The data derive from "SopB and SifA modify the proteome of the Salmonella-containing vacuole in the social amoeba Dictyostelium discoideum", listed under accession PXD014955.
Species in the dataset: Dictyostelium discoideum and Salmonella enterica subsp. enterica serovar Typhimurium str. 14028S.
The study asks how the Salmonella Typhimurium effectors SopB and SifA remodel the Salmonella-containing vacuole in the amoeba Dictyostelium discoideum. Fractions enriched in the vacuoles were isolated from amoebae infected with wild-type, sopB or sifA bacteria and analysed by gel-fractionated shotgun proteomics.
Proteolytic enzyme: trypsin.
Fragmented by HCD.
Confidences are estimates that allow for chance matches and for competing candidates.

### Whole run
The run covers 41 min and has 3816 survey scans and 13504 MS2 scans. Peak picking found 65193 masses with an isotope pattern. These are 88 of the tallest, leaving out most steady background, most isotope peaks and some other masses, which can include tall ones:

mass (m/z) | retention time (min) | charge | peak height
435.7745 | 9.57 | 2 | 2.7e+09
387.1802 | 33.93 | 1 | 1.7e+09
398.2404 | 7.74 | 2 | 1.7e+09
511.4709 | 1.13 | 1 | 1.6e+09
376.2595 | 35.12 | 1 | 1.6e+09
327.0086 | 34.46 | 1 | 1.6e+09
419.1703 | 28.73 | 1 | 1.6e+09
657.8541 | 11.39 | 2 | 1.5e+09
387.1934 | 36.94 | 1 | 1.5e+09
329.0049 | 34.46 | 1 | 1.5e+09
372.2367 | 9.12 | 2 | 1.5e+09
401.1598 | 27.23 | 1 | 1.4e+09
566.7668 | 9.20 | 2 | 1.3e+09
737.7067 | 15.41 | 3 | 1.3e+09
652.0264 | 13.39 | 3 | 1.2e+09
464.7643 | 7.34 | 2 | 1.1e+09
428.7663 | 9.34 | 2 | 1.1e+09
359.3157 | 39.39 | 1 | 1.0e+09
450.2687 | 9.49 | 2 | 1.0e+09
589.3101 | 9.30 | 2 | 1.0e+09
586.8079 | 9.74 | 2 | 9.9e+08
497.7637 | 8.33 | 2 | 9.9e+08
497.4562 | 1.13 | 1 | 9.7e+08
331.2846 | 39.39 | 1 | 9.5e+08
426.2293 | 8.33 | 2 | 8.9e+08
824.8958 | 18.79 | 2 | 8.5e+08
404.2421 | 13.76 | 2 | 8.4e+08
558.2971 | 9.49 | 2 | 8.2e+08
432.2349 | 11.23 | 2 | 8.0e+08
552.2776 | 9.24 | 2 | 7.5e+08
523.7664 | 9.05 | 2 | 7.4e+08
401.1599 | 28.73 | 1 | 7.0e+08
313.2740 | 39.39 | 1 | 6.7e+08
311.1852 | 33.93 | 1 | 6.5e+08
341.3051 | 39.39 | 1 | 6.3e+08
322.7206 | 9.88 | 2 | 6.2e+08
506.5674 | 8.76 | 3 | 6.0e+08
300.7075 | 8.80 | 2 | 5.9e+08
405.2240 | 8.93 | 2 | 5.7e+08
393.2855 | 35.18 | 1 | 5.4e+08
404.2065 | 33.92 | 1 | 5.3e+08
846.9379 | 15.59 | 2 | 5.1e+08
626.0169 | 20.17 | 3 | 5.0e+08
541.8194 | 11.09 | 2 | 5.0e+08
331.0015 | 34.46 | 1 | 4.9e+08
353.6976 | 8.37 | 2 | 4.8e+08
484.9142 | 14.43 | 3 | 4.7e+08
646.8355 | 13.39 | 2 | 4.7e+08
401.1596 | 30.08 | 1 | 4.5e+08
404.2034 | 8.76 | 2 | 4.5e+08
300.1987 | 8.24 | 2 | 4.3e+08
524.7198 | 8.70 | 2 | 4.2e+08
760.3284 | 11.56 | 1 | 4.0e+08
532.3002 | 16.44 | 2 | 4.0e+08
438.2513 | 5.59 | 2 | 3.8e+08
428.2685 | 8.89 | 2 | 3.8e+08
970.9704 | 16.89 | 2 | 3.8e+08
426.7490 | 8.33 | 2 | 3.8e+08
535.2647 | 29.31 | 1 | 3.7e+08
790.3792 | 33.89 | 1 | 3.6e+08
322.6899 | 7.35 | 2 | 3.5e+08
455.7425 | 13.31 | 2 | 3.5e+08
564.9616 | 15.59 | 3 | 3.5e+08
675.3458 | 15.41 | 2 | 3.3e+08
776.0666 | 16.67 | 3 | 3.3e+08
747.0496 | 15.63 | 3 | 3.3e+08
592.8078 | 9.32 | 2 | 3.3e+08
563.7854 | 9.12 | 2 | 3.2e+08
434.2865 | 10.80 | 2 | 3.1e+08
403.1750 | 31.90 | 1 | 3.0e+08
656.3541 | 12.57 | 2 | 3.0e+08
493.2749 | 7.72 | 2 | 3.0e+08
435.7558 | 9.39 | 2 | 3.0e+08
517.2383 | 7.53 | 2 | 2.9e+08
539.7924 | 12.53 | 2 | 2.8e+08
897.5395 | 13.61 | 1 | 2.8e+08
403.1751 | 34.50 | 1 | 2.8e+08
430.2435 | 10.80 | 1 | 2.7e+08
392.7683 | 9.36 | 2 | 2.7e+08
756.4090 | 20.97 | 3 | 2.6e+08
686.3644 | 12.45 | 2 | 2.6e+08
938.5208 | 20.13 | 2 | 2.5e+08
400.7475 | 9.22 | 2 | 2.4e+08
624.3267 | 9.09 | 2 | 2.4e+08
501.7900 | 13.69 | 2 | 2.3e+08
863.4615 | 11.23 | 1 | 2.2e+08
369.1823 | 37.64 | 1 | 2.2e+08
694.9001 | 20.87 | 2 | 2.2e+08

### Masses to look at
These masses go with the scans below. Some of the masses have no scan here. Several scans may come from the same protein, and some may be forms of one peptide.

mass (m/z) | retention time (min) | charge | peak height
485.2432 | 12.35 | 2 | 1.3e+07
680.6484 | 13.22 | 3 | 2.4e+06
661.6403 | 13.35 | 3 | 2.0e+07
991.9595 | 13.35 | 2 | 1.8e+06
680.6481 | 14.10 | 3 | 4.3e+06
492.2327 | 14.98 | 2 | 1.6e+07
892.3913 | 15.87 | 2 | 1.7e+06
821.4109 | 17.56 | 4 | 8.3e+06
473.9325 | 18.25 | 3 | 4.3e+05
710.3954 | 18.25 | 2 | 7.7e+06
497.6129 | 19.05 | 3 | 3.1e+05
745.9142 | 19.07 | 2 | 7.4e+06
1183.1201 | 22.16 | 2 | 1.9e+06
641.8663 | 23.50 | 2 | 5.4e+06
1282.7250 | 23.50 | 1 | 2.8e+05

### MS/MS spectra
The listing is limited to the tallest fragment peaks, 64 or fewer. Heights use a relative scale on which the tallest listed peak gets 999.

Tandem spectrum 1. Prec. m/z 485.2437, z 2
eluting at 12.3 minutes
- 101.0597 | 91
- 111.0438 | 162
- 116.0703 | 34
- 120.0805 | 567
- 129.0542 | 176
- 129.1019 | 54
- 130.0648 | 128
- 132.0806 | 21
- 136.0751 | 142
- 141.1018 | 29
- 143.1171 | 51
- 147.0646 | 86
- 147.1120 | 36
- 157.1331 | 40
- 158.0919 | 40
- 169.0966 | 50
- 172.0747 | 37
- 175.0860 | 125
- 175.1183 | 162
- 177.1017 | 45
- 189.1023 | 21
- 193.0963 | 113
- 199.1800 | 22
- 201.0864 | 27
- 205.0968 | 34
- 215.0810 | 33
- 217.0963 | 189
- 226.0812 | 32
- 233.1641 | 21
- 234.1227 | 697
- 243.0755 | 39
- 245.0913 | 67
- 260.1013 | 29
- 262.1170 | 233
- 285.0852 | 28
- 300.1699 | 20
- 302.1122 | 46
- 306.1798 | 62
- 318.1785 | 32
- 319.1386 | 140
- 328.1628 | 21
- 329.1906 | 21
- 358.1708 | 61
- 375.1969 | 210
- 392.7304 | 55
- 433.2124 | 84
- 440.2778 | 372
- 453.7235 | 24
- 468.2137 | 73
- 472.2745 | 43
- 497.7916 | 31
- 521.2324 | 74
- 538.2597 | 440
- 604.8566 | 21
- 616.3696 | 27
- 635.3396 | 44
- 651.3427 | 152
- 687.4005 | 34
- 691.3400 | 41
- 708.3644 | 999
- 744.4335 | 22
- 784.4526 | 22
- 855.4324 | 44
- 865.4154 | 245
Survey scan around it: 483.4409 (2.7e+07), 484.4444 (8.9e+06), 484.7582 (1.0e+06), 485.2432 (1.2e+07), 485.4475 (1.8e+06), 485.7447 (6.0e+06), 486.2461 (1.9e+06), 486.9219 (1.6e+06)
Labelled peaks: 175.12 is y1+ +R, 318.18 is y2+ +E[+14.0157], 375.20 is y3+ +G, 538.26 is y4+ +Y, 651.34 is y5+ +L, 708.36 is y6+ +G, 855.43 is y7+ +F, 262.12 is b2+ +NF, 319.14 is b3+ +G, 158.09 is y1-NH3+, 358.17 is y3-NH3+, 521.23 is y4-NH3+, 691.34 is y6-NH3+, 245.09 is b2-NH3+, 302.11 is b3-NH3+, 234.12 is a2+, 177.10 is int FG-CO, 201.09 is int GE[+14.0157], 205.10 is int FG, 120.08 is imm(F), 136.08 is imm(Y)
Match: NFGLYGE[+14.0157]R
Estimated probability: 0.90

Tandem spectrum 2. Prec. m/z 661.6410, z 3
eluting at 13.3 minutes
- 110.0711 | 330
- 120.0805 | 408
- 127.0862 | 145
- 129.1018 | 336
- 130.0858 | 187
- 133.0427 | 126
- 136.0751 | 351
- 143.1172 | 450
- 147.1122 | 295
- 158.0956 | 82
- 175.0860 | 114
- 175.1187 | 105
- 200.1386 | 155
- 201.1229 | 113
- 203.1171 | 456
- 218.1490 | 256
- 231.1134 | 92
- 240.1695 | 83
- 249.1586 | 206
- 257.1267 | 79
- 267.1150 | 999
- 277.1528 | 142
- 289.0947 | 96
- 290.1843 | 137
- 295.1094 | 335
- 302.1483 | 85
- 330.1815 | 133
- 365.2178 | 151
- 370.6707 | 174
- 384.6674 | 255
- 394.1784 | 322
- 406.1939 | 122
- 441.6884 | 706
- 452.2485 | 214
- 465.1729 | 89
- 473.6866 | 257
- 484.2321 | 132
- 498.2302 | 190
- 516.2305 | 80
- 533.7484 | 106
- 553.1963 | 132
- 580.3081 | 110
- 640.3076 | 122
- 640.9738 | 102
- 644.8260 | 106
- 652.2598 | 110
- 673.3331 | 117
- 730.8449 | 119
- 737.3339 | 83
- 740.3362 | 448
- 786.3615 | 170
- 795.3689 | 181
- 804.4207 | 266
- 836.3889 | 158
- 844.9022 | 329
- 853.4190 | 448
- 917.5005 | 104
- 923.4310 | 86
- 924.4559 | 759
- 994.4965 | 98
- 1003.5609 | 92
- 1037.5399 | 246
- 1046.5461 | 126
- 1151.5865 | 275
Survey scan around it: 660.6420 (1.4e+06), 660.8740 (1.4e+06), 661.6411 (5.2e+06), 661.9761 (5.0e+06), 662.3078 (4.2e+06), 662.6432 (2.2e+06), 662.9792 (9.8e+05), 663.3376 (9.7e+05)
Labelled peaks: 147.11 is y1+ +K, 218.15 is y2+ +A, 365.22 is y3+ +F, 452.25 is y4+ +S, 580.31 is y5+ +Q, 740.34 is y6+ +C[+57.0215], 370.67 is y6++, 853.42 is y7+ +L, 924.46 is y8+ +A, 1037.54 is y9+ +I, 1151.59 is y10+ +N, 644.83 is y11++ +H, 673.33 is y12++ +G, 730.84 is y13++ +D, 795.37 is y14++ +E, 844.90 is y15++ +V, 295.11 is b2+ +M[+15.9949]F, 394.18 is b3+ +V, 473.69 is b8++, 129.10 is y1-H2O+, 130.09 is y1-NH3+, 200.14 is y2-H2O+, 201.12 is y2-NH3+, 836.39 is y7-NH3+, 786.36 is y14-H2O++, 231.11 is b2-CH4SO+, 330.18 is b3-CH4SO+, 465.17 is b8-NH3++, 267.12 is a2+, 640.31 is parent-CH4SO+++, 289.09 is int C[+57.0215]Q, 110.07 is imm(H), 120.08 is imm(F), 133.04 is imm(C(cam))
Match: M[+15.9949]FVEDGHNIALC[+57.0215]QSFAK
Estimated probability: 0.99

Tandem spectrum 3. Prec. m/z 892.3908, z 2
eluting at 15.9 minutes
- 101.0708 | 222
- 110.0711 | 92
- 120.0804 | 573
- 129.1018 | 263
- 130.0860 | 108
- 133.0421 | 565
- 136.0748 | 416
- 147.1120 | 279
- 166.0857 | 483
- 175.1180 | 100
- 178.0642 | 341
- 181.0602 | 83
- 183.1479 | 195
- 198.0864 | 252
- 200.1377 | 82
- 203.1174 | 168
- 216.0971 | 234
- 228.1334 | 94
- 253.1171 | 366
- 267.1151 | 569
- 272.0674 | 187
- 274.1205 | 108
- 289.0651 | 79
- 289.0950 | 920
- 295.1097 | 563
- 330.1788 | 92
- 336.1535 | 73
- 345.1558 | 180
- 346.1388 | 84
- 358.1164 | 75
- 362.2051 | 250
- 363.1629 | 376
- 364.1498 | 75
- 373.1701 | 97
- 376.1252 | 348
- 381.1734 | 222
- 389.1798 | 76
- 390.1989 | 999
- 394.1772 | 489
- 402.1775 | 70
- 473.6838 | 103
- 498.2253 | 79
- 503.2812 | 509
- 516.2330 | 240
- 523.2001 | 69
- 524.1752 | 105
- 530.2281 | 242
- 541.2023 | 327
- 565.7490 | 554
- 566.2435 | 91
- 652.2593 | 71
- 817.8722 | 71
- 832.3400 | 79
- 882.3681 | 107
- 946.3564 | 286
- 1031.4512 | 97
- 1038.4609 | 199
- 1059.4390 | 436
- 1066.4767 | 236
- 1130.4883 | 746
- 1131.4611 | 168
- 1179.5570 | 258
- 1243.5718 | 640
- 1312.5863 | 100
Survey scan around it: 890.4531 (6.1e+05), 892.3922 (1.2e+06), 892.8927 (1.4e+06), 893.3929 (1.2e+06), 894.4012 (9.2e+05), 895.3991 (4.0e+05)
Relative to scan 2, this peptide measures about 199.13 Da lighter. The peaks in common include scan 2's b2+, b3+ and b8++. Shifted by that mass: that scan's y3+ to 166.09 (y1+ here), y4+ to 253.12 (y2+ here), y5+ to 381.17 (y3+ here), y6+ to 541.20 (y4+ here).
Labelled peaks: 166.09 is y1+ +F, 253.12 is y2+ +S, 381.17 is y3+ +Q, 541.20 is y4+ +C[+57.0215], 295.11 is b2+ +M[+15.9949]F, 394.18 is b3+ +V, 946.36 is b8+, 473.68 is b8++, 1059.44 is b9+ +I, 530.23 is b9++, 1130.49 is b10+ +A, 565.75 is b10++, 1243.57 is b11+ +L, 363.16 is y3-H2O+, 364.15 is y3-NH3+, 523.20 is y4-H2O+, 524.18 is y4-NH3+, 330.18 is b3-CH4SO+, 882.37 is b8-CH4SO+, 267.12 is a2+, 1031.45 is a9+, 198.09 is int QS-H2O, 200.14 is int NI-CO, 216.10 is int QS, 228.13 is int NI, 274.12 is int LC[+57.0215], 289.10 is int C[+57.0215]Q, 345.16 is int ALC[+57.0215], 358.12 is int C[+57.0215]QS-H2O, 376.13 is int C[+57.0215]QS, 402.18 is int LC[+57.0215]Q, 101.07 is imm(Q), 110.07 is imm(H), 120.08 is imm(F), 133.04 is imm(C(cam))
Match: M[+15.9949]FVEDGHNIALC[+57.0215]QSF
Estimated probability: 0.99

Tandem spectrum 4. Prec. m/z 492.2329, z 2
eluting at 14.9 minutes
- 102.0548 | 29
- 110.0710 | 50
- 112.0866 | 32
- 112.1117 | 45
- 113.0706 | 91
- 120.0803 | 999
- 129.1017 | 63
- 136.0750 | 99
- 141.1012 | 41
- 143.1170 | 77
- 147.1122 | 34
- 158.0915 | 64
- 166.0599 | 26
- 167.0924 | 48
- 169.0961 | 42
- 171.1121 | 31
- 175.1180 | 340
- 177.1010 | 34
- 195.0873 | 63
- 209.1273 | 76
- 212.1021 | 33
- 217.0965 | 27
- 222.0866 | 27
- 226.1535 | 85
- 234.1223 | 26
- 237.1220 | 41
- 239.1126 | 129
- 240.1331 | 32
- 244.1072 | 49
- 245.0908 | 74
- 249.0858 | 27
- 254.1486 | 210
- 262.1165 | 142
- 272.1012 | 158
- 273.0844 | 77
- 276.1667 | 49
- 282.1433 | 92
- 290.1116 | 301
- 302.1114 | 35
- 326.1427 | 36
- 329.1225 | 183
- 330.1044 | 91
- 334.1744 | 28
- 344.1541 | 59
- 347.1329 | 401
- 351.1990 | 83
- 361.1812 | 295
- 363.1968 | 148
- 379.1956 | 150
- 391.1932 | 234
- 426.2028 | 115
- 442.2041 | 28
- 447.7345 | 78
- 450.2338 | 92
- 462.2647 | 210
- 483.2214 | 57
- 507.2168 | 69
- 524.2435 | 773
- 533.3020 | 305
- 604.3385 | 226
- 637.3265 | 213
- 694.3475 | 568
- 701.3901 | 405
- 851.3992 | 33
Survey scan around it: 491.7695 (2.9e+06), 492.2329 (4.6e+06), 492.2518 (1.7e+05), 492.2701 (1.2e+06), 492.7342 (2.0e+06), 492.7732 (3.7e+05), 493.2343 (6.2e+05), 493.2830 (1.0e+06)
Labelled peaks: 175.12 is y1+ +R, 361.18 is y3+ +GE, 524.24 is y4+ +Y, 637.33 is y5+ +L, 694.35 is y6+ +G, 290.11 is b2+ +[+27.9949]-NF, 347.13 is b3+ +G, 158.09 is y1-NH3+, 344.15 is y3-NH3+, 507.22 is y4-NH3+, 272.10 is b2-H2O+, 273.08 is b2-NH3+, 329.12 is b3-H2O+, 330.10 is b3-NH3+, 442.20 is b4-H2O+, 262.12 is a2+, 483.22 is parent-H2O++, 143.12 is int GL-CO, 171.11 is int GL, 334.17 is int GLY, 391.19 is int GLYG, 102.05 is imm(E), 112.09 is imm(R-NH3), 120.08 is imm(F), 136.08 is imm(Y)
Match: [+27.9949]-NFGLYGER
Estimated probability: 0.65

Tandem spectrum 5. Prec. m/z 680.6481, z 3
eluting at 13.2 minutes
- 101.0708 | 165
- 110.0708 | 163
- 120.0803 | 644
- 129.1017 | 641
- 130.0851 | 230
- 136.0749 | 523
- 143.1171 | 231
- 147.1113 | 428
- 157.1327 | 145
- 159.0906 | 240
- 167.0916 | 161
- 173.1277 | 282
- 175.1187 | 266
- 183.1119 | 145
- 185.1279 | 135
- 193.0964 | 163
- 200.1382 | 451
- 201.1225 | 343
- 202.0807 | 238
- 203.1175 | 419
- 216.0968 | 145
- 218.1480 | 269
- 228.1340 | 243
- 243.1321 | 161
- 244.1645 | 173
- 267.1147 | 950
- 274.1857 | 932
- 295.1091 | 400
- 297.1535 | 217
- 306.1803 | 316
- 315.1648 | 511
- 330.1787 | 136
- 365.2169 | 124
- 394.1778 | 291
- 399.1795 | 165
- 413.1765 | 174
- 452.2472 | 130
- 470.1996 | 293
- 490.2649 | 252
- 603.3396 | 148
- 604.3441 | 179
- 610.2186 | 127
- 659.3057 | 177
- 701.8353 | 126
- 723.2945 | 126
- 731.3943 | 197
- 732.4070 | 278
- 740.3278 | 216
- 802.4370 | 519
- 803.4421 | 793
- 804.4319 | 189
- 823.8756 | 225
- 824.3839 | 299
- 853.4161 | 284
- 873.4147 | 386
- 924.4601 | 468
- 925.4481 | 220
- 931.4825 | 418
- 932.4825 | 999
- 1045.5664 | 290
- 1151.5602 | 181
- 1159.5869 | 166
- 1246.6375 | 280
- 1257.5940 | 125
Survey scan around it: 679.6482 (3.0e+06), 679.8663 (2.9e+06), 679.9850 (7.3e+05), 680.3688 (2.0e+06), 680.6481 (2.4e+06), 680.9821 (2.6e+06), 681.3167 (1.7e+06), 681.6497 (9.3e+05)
Relative to scan 2, the neutral mass is about 57.02 Da heavier. The peaks in common include scan 2's b3+, y1+, y2+, y3+, y4+, y6+, y7+ and y8+. Moved by the same mass, divided by the ion's charge: scan 2's y12++ to 701.84, y14++ to 823.88, y15++ to 873.41.
Labelled peaks: 147.11 is y1+ +K, 218.15 is y2+ +A, 365.22 is y3+ +F, 183.11 is y3++, 452.25 is y4+ +S, 740.33 is y6+ +C[+57.0215]Q, 853.42 is y7+ +L, 924.46 is y8+ +A, 1151.56 is y10+ +NI, 701.84 is y12++ +GH[+57.0215], 823.88 is y14++ +ED, 873.41 is y15++ +V, 295.11 is b2+ +M[+15.9949]F, 394.18 is b3+ +V, 129.10 is y1-H2O+, 130.09 is y1-NH3+, 200.14 is y2-H2O+, 201.12 is y2-NH3+, 330.18 is b3-CH4SO+, 267.11 is a2+, 101.07 is imm(Q), 110.07 is imm(H), 120.08 is imm(F), 824.38 is y14++ isotope
Match: M[+15.9949]FVEDGH[+57.0215]NIALC[+57.0215]QSFAK
Estimated probability: 0.50
Not ruled out: M[+15.9949]FVED[+57.0215]GHNIALC[+57.0215]QSFAK (prob. 0.10); M[+15.9949]FVE[+57.0215]DGHNIALC[+57.0215]QSFAK (prob. 0.10)

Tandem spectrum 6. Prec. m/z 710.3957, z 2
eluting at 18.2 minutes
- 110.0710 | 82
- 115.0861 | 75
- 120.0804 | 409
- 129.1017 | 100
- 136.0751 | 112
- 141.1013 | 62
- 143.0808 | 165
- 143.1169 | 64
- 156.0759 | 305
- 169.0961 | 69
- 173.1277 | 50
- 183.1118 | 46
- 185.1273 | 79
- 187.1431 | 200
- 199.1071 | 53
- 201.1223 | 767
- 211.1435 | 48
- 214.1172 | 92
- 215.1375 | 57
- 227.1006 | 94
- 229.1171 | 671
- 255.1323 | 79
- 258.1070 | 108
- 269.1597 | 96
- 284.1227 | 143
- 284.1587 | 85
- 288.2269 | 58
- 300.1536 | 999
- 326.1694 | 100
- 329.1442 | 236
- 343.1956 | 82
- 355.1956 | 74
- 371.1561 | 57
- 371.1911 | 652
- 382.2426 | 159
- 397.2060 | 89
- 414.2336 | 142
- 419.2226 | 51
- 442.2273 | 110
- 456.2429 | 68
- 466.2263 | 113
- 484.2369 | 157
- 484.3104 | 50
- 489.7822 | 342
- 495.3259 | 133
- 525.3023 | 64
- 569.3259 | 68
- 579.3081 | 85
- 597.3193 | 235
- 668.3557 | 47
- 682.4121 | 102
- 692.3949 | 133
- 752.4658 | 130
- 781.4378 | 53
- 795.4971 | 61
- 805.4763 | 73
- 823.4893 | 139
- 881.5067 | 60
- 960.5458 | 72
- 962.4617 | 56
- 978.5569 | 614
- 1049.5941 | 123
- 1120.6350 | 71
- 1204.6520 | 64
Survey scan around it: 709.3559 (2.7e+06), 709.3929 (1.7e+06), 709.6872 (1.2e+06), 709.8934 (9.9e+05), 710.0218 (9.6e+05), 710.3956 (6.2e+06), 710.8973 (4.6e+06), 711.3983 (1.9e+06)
Labelled peaks: 156.08 is y1+ +H, 269.16 is y2+ +L, 382.24 is y3+ +L, 495.33 is y4+ +I, 752.47 is y7+ +GSI, 881.51 is y8+ +E, 978.56 is y9+ +P, 489.78 is y9++, 1049.59 is y10+ +A, 525.30 is y10++, 1120.64 is y11+ +A, 229.12 is b2+ +DI, 300.15 is b3+ +A, 371.19 is b4+ +A, 442.23 is b5+ +A, 960.55 is y9-H2O+, 201.12 is a2+, 343.20 is a4+, 414.23 is a5+, 115.09 is int AA-CO, 141.10 is int AP-CO, 143.08 is int AA, 169.10 is int AP, 185.13 is int IA, 199.11 is int PE-CO, 214.12 is int AAA, 227.10 is int PE, 284.12 is int PEG, 371.16 is int PEGS, 484.24 is int PEGSI, 597.32 is int PEGSII, 110.07 is imm(H)
Match: DIAAAPEGSIILLH
Estimated probability: 0.99

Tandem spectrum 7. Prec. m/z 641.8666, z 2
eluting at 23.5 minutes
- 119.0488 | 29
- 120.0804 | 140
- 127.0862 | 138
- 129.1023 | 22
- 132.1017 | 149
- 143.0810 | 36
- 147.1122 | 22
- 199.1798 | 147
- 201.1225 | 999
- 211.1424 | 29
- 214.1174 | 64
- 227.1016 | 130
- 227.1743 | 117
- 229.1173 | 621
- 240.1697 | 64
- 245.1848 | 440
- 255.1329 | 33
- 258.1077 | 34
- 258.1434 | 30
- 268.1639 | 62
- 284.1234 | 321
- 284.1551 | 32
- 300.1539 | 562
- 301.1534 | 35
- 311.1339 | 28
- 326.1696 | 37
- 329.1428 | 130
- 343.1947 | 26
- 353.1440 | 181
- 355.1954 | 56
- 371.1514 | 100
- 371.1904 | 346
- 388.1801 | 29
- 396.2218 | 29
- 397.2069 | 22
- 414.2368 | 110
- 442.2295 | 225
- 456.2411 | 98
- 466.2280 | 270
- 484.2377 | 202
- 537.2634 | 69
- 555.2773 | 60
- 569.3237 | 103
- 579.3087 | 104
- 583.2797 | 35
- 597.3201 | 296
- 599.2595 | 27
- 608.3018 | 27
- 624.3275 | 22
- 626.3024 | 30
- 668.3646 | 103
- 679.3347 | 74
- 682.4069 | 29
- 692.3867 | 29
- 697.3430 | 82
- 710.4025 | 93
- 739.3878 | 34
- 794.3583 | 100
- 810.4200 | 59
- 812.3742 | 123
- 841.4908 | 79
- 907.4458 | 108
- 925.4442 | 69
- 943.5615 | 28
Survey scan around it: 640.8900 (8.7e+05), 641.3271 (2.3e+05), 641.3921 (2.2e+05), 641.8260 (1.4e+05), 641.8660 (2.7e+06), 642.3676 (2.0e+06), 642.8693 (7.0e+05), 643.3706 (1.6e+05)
Against scan 6, this peptide measures about 137.06 Da lighter. Recurring here: scan 6's b2+, b3+, b4+ and b5+. Shifted by that mass: that scan's y2+ to 132.10 (y1+ here), y3+ to 245.18 (y2+ here), y9+ to 841.49 (y8+ here).
Labelled peaks: 132.10 is y1+ +L, 245.18 is y2+ +L, 841.49 is y8+, 229.12 is b2+ +DI, 300.15 is b3+ +A, 371.19 is b4+ +A, 442.23 is b5+ +A, 812.37 is b9+, 227.17 is y2-H2O+, 794.36 is b9-H2O+, 907.45 is b10-H2O+, 201.12 is a2+, 343.19 is a4+, 143.08 is int AA, 214.12 is int AAA, 227.10 is int PE, 258.14 is int GSI, 284.12 is int PEG, 371.15 is int PEGS, 484.24 is int PEGSI, 597.32 is int PEGSII
Match: DIAAAPEGSIILL
Estimated probability: 0.99

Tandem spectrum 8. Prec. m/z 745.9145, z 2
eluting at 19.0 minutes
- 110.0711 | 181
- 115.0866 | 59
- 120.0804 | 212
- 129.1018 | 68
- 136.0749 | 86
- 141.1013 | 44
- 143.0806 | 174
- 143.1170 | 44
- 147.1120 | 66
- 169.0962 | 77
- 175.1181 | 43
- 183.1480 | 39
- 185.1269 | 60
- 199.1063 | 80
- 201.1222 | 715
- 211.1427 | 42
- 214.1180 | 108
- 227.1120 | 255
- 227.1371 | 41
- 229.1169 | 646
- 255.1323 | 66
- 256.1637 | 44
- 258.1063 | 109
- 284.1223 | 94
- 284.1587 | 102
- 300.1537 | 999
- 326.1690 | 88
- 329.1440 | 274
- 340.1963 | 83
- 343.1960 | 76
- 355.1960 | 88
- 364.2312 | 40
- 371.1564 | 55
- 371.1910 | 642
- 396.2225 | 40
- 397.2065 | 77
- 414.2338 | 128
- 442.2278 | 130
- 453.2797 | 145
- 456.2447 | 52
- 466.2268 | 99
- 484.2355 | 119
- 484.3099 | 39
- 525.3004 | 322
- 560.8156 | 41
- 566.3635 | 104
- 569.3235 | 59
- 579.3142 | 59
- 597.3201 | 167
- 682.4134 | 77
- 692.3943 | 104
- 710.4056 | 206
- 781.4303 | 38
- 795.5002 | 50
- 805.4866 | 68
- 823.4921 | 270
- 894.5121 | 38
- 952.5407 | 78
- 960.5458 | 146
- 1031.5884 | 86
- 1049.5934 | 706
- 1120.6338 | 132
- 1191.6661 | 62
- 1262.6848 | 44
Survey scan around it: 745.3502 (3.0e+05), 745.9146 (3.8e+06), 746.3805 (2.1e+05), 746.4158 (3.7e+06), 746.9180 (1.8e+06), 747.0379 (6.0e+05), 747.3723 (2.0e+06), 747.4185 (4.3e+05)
Relative to scan 6, this peptide measures about 71.04 Da heavier. Shared peaks include scan 6's b2+, b3+, b4+ and b5+. Moved by the same mass: scan 6's y1+ to 227.11 (y2+ here), y2+ to 340.20 (y3+ here), y3+ to 453.28 (y4+ here), y4+ to 566.36 (y5+ here), y7+ to 823.49 (y8+ here).
Labelled peaks: 227.11 is y2+ +HA, 340.20 is y3+ +L, 453.28 is y4+ +L, 566.36 is y5+ +I, 823.49 is y8+ +GSI, 952.54 is y9+ +E, 1049.59 is y10+ +P, 525.30 is y10++, 1120.63 is y11+ +A, 560.82 is y11++, 1191.67 is y12+ +A, 229.12 is b2+ +DI, 300.15 is b3+ +A, 371.19 is b4+ +A, 442.23 is b5+ +A, 805.49 is y8-H2O+, 1031.59 is y10-H2O+, 201.12 is a2+, 343.20 is a4+, 414.23 is a5+, 115.09 is int AA-CO, 141.10 is int AP-CO, 143.08 is int AA, 169.10 is int AP, 185.13 is int IA, 214.12 is int AAA, 256.16 is int IAA, 284.12 is int PEG, 364.23 is int LLH, 371.16 is int PEGS, 484.24 is int PEGSI, 597.32 is int PEGSII, 110.07 is imm(H)
Match: DIAAAPEGSIILLHA
Estimated probability: 0.99

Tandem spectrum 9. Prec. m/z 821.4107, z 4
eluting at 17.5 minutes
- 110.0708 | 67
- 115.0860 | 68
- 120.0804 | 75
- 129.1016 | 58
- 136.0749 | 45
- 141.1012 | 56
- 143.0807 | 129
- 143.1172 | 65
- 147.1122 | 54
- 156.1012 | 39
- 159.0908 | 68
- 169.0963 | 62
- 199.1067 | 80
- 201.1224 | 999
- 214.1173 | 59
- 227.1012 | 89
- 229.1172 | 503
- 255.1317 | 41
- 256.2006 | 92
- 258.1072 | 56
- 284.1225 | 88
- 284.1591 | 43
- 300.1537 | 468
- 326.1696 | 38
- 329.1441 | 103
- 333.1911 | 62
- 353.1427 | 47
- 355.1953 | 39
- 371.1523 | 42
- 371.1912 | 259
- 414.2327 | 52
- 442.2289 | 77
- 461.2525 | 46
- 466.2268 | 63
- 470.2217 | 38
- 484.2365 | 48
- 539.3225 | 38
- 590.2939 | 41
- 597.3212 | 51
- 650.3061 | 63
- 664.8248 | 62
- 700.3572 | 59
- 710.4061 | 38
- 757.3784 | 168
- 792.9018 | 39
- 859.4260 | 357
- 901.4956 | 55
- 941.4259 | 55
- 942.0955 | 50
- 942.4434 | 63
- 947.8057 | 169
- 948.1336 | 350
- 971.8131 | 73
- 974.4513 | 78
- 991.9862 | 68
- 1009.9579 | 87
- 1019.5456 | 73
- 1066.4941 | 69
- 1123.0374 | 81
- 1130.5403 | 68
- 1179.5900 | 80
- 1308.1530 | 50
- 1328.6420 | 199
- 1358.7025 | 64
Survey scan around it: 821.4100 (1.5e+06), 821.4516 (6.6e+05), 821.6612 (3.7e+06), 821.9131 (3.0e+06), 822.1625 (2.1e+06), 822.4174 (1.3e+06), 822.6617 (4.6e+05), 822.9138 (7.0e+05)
Compared with scan 8, this peptide measures about 1791.80 Da heavier. Recurring here: scan 8's b2+, b3+, b4+ and b5+.
Labelled peaks: 147.11 is y1+ +K, 333.19 is y2+ +W, 461.25 is y3+ +Q, 590.29 is y4+ +E, 859.43 is y7+ +PTA, 974.45 is y8+ +D, 1130.54 is y10+ +GV, 1328.64 is y12+ +PT, 664.82 is y12++, 941.43 is y17++, 1009.96 is y18++ +H, 1066.49 is y19++ +L, 1123.04 is y20++ +L, 1179.59 is y21++ +I, 1308.15 is y24++ +GSI, 947.81 is y26+++ +PE, 229.12 is b2+ +DI, 300.15 is b3+ +A, 371.19 is b4+ +A, 442.23 is b5+ +A, 129.10 is y1-H2O+, 650.31 is b7-H2O+, 201.12 is a2+, 414.23 is a5+, 115.09 is int AA-CO, 141.10 is int AP-CO, 143.08 is int AA, 169.10 is int AP, 199.11 is int PT, 214.12 is int AAA, 227.10 is int PE, 258.11 is int EQ, 284.12 is int PEG, 329.14 is int AEQ, 355.20 is int PTGV, 371.15 is int PEGS, 470.22 is int PTGVD, 484.24 is int PEGSI, 597.32 is int PEGSII, 110.07 is imm(H), 159.09 is imm(W), 948.13 is y26+++ isotope
Match: DIAAAPEGSIILLHAC[+57.0215]AHNPTGVDPTAEQWK
Estimated probability: 0.99

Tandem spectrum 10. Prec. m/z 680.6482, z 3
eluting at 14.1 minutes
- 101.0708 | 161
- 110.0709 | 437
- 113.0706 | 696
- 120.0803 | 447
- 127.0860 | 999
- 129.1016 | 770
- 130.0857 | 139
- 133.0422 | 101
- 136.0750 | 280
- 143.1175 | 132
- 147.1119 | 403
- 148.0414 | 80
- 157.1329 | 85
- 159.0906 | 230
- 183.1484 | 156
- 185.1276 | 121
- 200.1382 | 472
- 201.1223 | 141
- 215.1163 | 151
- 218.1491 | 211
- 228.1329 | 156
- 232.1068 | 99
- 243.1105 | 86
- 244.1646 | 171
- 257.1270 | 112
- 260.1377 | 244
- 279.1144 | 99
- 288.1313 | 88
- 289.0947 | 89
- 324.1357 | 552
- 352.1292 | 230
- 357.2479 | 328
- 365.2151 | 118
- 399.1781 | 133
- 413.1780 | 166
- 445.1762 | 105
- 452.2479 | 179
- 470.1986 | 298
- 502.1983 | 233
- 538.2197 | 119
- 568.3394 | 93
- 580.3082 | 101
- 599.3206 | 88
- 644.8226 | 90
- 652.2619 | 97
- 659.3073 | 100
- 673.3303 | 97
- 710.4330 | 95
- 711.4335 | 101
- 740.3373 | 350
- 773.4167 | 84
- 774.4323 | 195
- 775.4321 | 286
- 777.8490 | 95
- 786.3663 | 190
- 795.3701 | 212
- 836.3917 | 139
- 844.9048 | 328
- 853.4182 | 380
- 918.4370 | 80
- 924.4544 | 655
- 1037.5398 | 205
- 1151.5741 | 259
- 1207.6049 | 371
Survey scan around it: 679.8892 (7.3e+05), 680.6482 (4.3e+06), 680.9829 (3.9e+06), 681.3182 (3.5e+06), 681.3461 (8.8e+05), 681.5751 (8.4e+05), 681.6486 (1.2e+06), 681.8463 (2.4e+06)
Against scan 2, this peptide measures about 57.02 Da heavier. Recurring here: that scan's y7+, y8+, y9+, y10+, y11++, y12++, y14++ and y15++. Moved by the same mass, divided by the ion's charge: scan 2's b2+ to 352.13, b8++ to 502.20.
Labelled peaks: 147.11 is y1+ +K, 218.15 is y2+ +A, 365.22 is y3+ +F, 452.25 is y4+ +S, 580.31 is y5+ +Q, 740.34 is y6+ +C[+57.0215], 853.42 is y7+ +L, 924.45 is y8+ +A, 1037.54 is y9+ +I, 1151.57 is y10+ +N, 644.82 is y11++ +H, 673.33 is y12++ +G, 795.37 is y14++ +ED, 844.90 is y15++ +V, 918.44 is y16++ +F, 352.13 is b2+ +[+57.0215]-M[+15.9949]F, 445.18 is b7++, 502.20 is b8++ +N, 129.10 is y1-H2O+, 130.09 is y1-NH3+, 200.14 is y2-H2O+, 201.12 is y2-NH3+, 836.39 is y7-NH3+, 786.37 is y14-H2O++, 288.13 is b2-CH4SO+, 324.14 is a2+, 659.31 is parent-CH4SO+++, 157.13 is int IA-CO, 185.13 is int IA, 228.13 is int NI, 289.09 is int C[+57.0215]Q, 101.07 is imm(Q), 110.07 is imm(H), 120.08 is imm(F), 133.04 is imm(C(cam))
Match: [+57.0215]-M[+15.9949]FVEDGHNIALC[+57.0215]QSFAK
Estimated probability: 0.90

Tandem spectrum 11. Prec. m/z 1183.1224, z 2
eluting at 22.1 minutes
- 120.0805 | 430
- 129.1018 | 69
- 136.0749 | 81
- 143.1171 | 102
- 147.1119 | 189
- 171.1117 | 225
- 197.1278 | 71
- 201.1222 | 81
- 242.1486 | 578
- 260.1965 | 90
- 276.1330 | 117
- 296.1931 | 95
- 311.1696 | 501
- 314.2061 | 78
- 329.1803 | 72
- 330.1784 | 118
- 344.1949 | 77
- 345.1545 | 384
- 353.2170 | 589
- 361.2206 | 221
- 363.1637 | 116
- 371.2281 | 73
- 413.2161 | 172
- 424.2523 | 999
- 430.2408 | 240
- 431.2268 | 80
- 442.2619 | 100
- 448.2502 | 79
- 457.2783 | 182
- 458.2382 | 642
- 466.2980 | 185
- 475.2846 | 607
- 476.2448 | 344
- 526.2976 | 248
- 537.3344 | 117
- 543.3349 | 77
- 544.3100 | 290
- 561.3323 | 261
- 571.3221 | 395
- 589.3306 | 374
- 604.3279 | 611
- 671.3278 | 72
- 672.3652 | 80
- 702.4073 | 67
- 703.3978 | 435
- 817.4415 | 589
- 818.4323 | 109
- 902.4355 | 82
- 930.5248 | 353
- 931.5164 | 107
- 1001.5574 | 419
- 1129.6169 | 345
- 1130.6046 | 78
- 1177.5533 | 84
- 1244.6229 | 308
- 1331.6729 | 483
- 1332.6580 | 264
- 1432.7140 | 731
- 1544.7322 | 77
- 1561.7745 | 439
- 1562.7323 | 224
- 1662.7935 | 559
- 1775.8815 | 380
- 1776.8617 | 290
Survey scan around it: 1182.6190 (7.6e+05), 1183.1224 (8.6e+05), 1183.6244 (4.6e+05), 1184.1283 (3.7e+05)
Labelled peaks: 147.11 is y1+ +K, 260.20 is y2+ +L, 475.28 is y4+ +SQ, 604.33 is y5+ +E, 703.40 is y6+ +V, 817.44 is y7+ +N, 930.52 is y8+ +L, 1001.56 is y9+ +A, 1129.62 is y10+ +Q, 1244.62 is y11+ +D, 1331.67 is y12+ +S, 1432.71 is y13+ +T, 1561.77 is y14+ +E, 1662.79 is y15+ +T, 1775.88 is y16+ +L, 171.11 is b2+ +IG, 242.15 is b3+ +A, 476.24 is b5+ +FS, 589.33 is b6+ +I, 702.41 is b7+ +L, 129.10 is y1-H2O+, 371.23 is y3-NH3+, 457.28 is y4-H2O+, 1544.73 is y14-NH3+, 458.24 is b5-H2O+, 571.32 is b6-H2O+, 143.12 is a2+, 448.25 is a5+, 561.33 is a6+, 201.12 is int SI, 276.13 is int GAF, 296.19 is int SIL-H2O, 311.17 is int SQL-H2O, 314.21 is int SIL, 329.18 is int SQL, 363.16 is int GAFS, 120.08 is imm(F)
Match: IGAFSILTETSDQALNVESQLK with an M+1 precursor
Estimated probability: 0.98

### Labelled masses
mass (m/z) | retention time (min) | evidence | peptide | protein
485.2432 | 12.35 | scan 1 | NFGLYGE[+14.0157]R | aatA (or a close relative)
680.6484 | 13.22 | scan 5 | M[+15.9949]FVEDGH[+57.0215]NIALC[+57.0215]QSFAK (uncertain) | aatA, if the peptide is right
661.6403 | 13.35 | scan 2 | M[+15.9949]FVEDGHNIALC[+57.0215]QSFAK | aatA
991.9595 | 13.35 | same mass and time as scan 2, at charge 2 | M[+15.9949]FVEDGHNIALC[+57.0215]QSFAK | aatA
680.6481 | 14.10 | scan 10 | [+57.0215]-M[+15.9949]FVEDGHNIALC[+57.0215]QSFAK | aatA
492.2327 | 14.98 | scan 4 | [+27.9949]-NFGLYGER (uncertain) | aatA (or a close relative), if the peptide is right
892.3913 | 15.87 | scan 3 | M[+15.9949]FVEDGHNIALC[+57.0215]QSF | aatA
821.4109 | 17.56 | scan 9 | DIAAAPEGSIILLHAC[+57.0215]AHNPTGVDPTAEQWK | aatA
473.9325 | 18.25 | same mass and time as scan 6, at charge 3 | DIAAAPEGSIILLH | aatA
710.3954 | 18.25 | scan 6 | DIAAAPEGSIILLH | aatA
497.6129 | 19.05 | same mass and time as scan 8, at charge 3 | DIAAAPEGSIILLHA | aatA
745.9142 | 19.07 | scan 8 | DIAAAPEGSIILLHA | aatA
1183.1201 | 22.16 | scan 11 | IGAFSILTETSDQALNVESQLK with an M+1 precursor | aatA
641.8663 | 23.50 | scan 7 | DIAAAPEGSIILL | aatA
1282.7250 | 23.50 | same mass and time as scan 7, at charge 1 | DIAAAPEGSIILL | aatA

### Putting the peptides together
- Scans 1, 2, 3, 6, 7, 8, 9, 10 and 11: 8 peptides of Aspartate aminotransferase, mitochondrial (aatA, Q55F21). These scans cover residues 191-221 and 257-303 of its 426 residues. 1 of the peptides could also come from a close relative. Scans 4 and 5 may belong here too.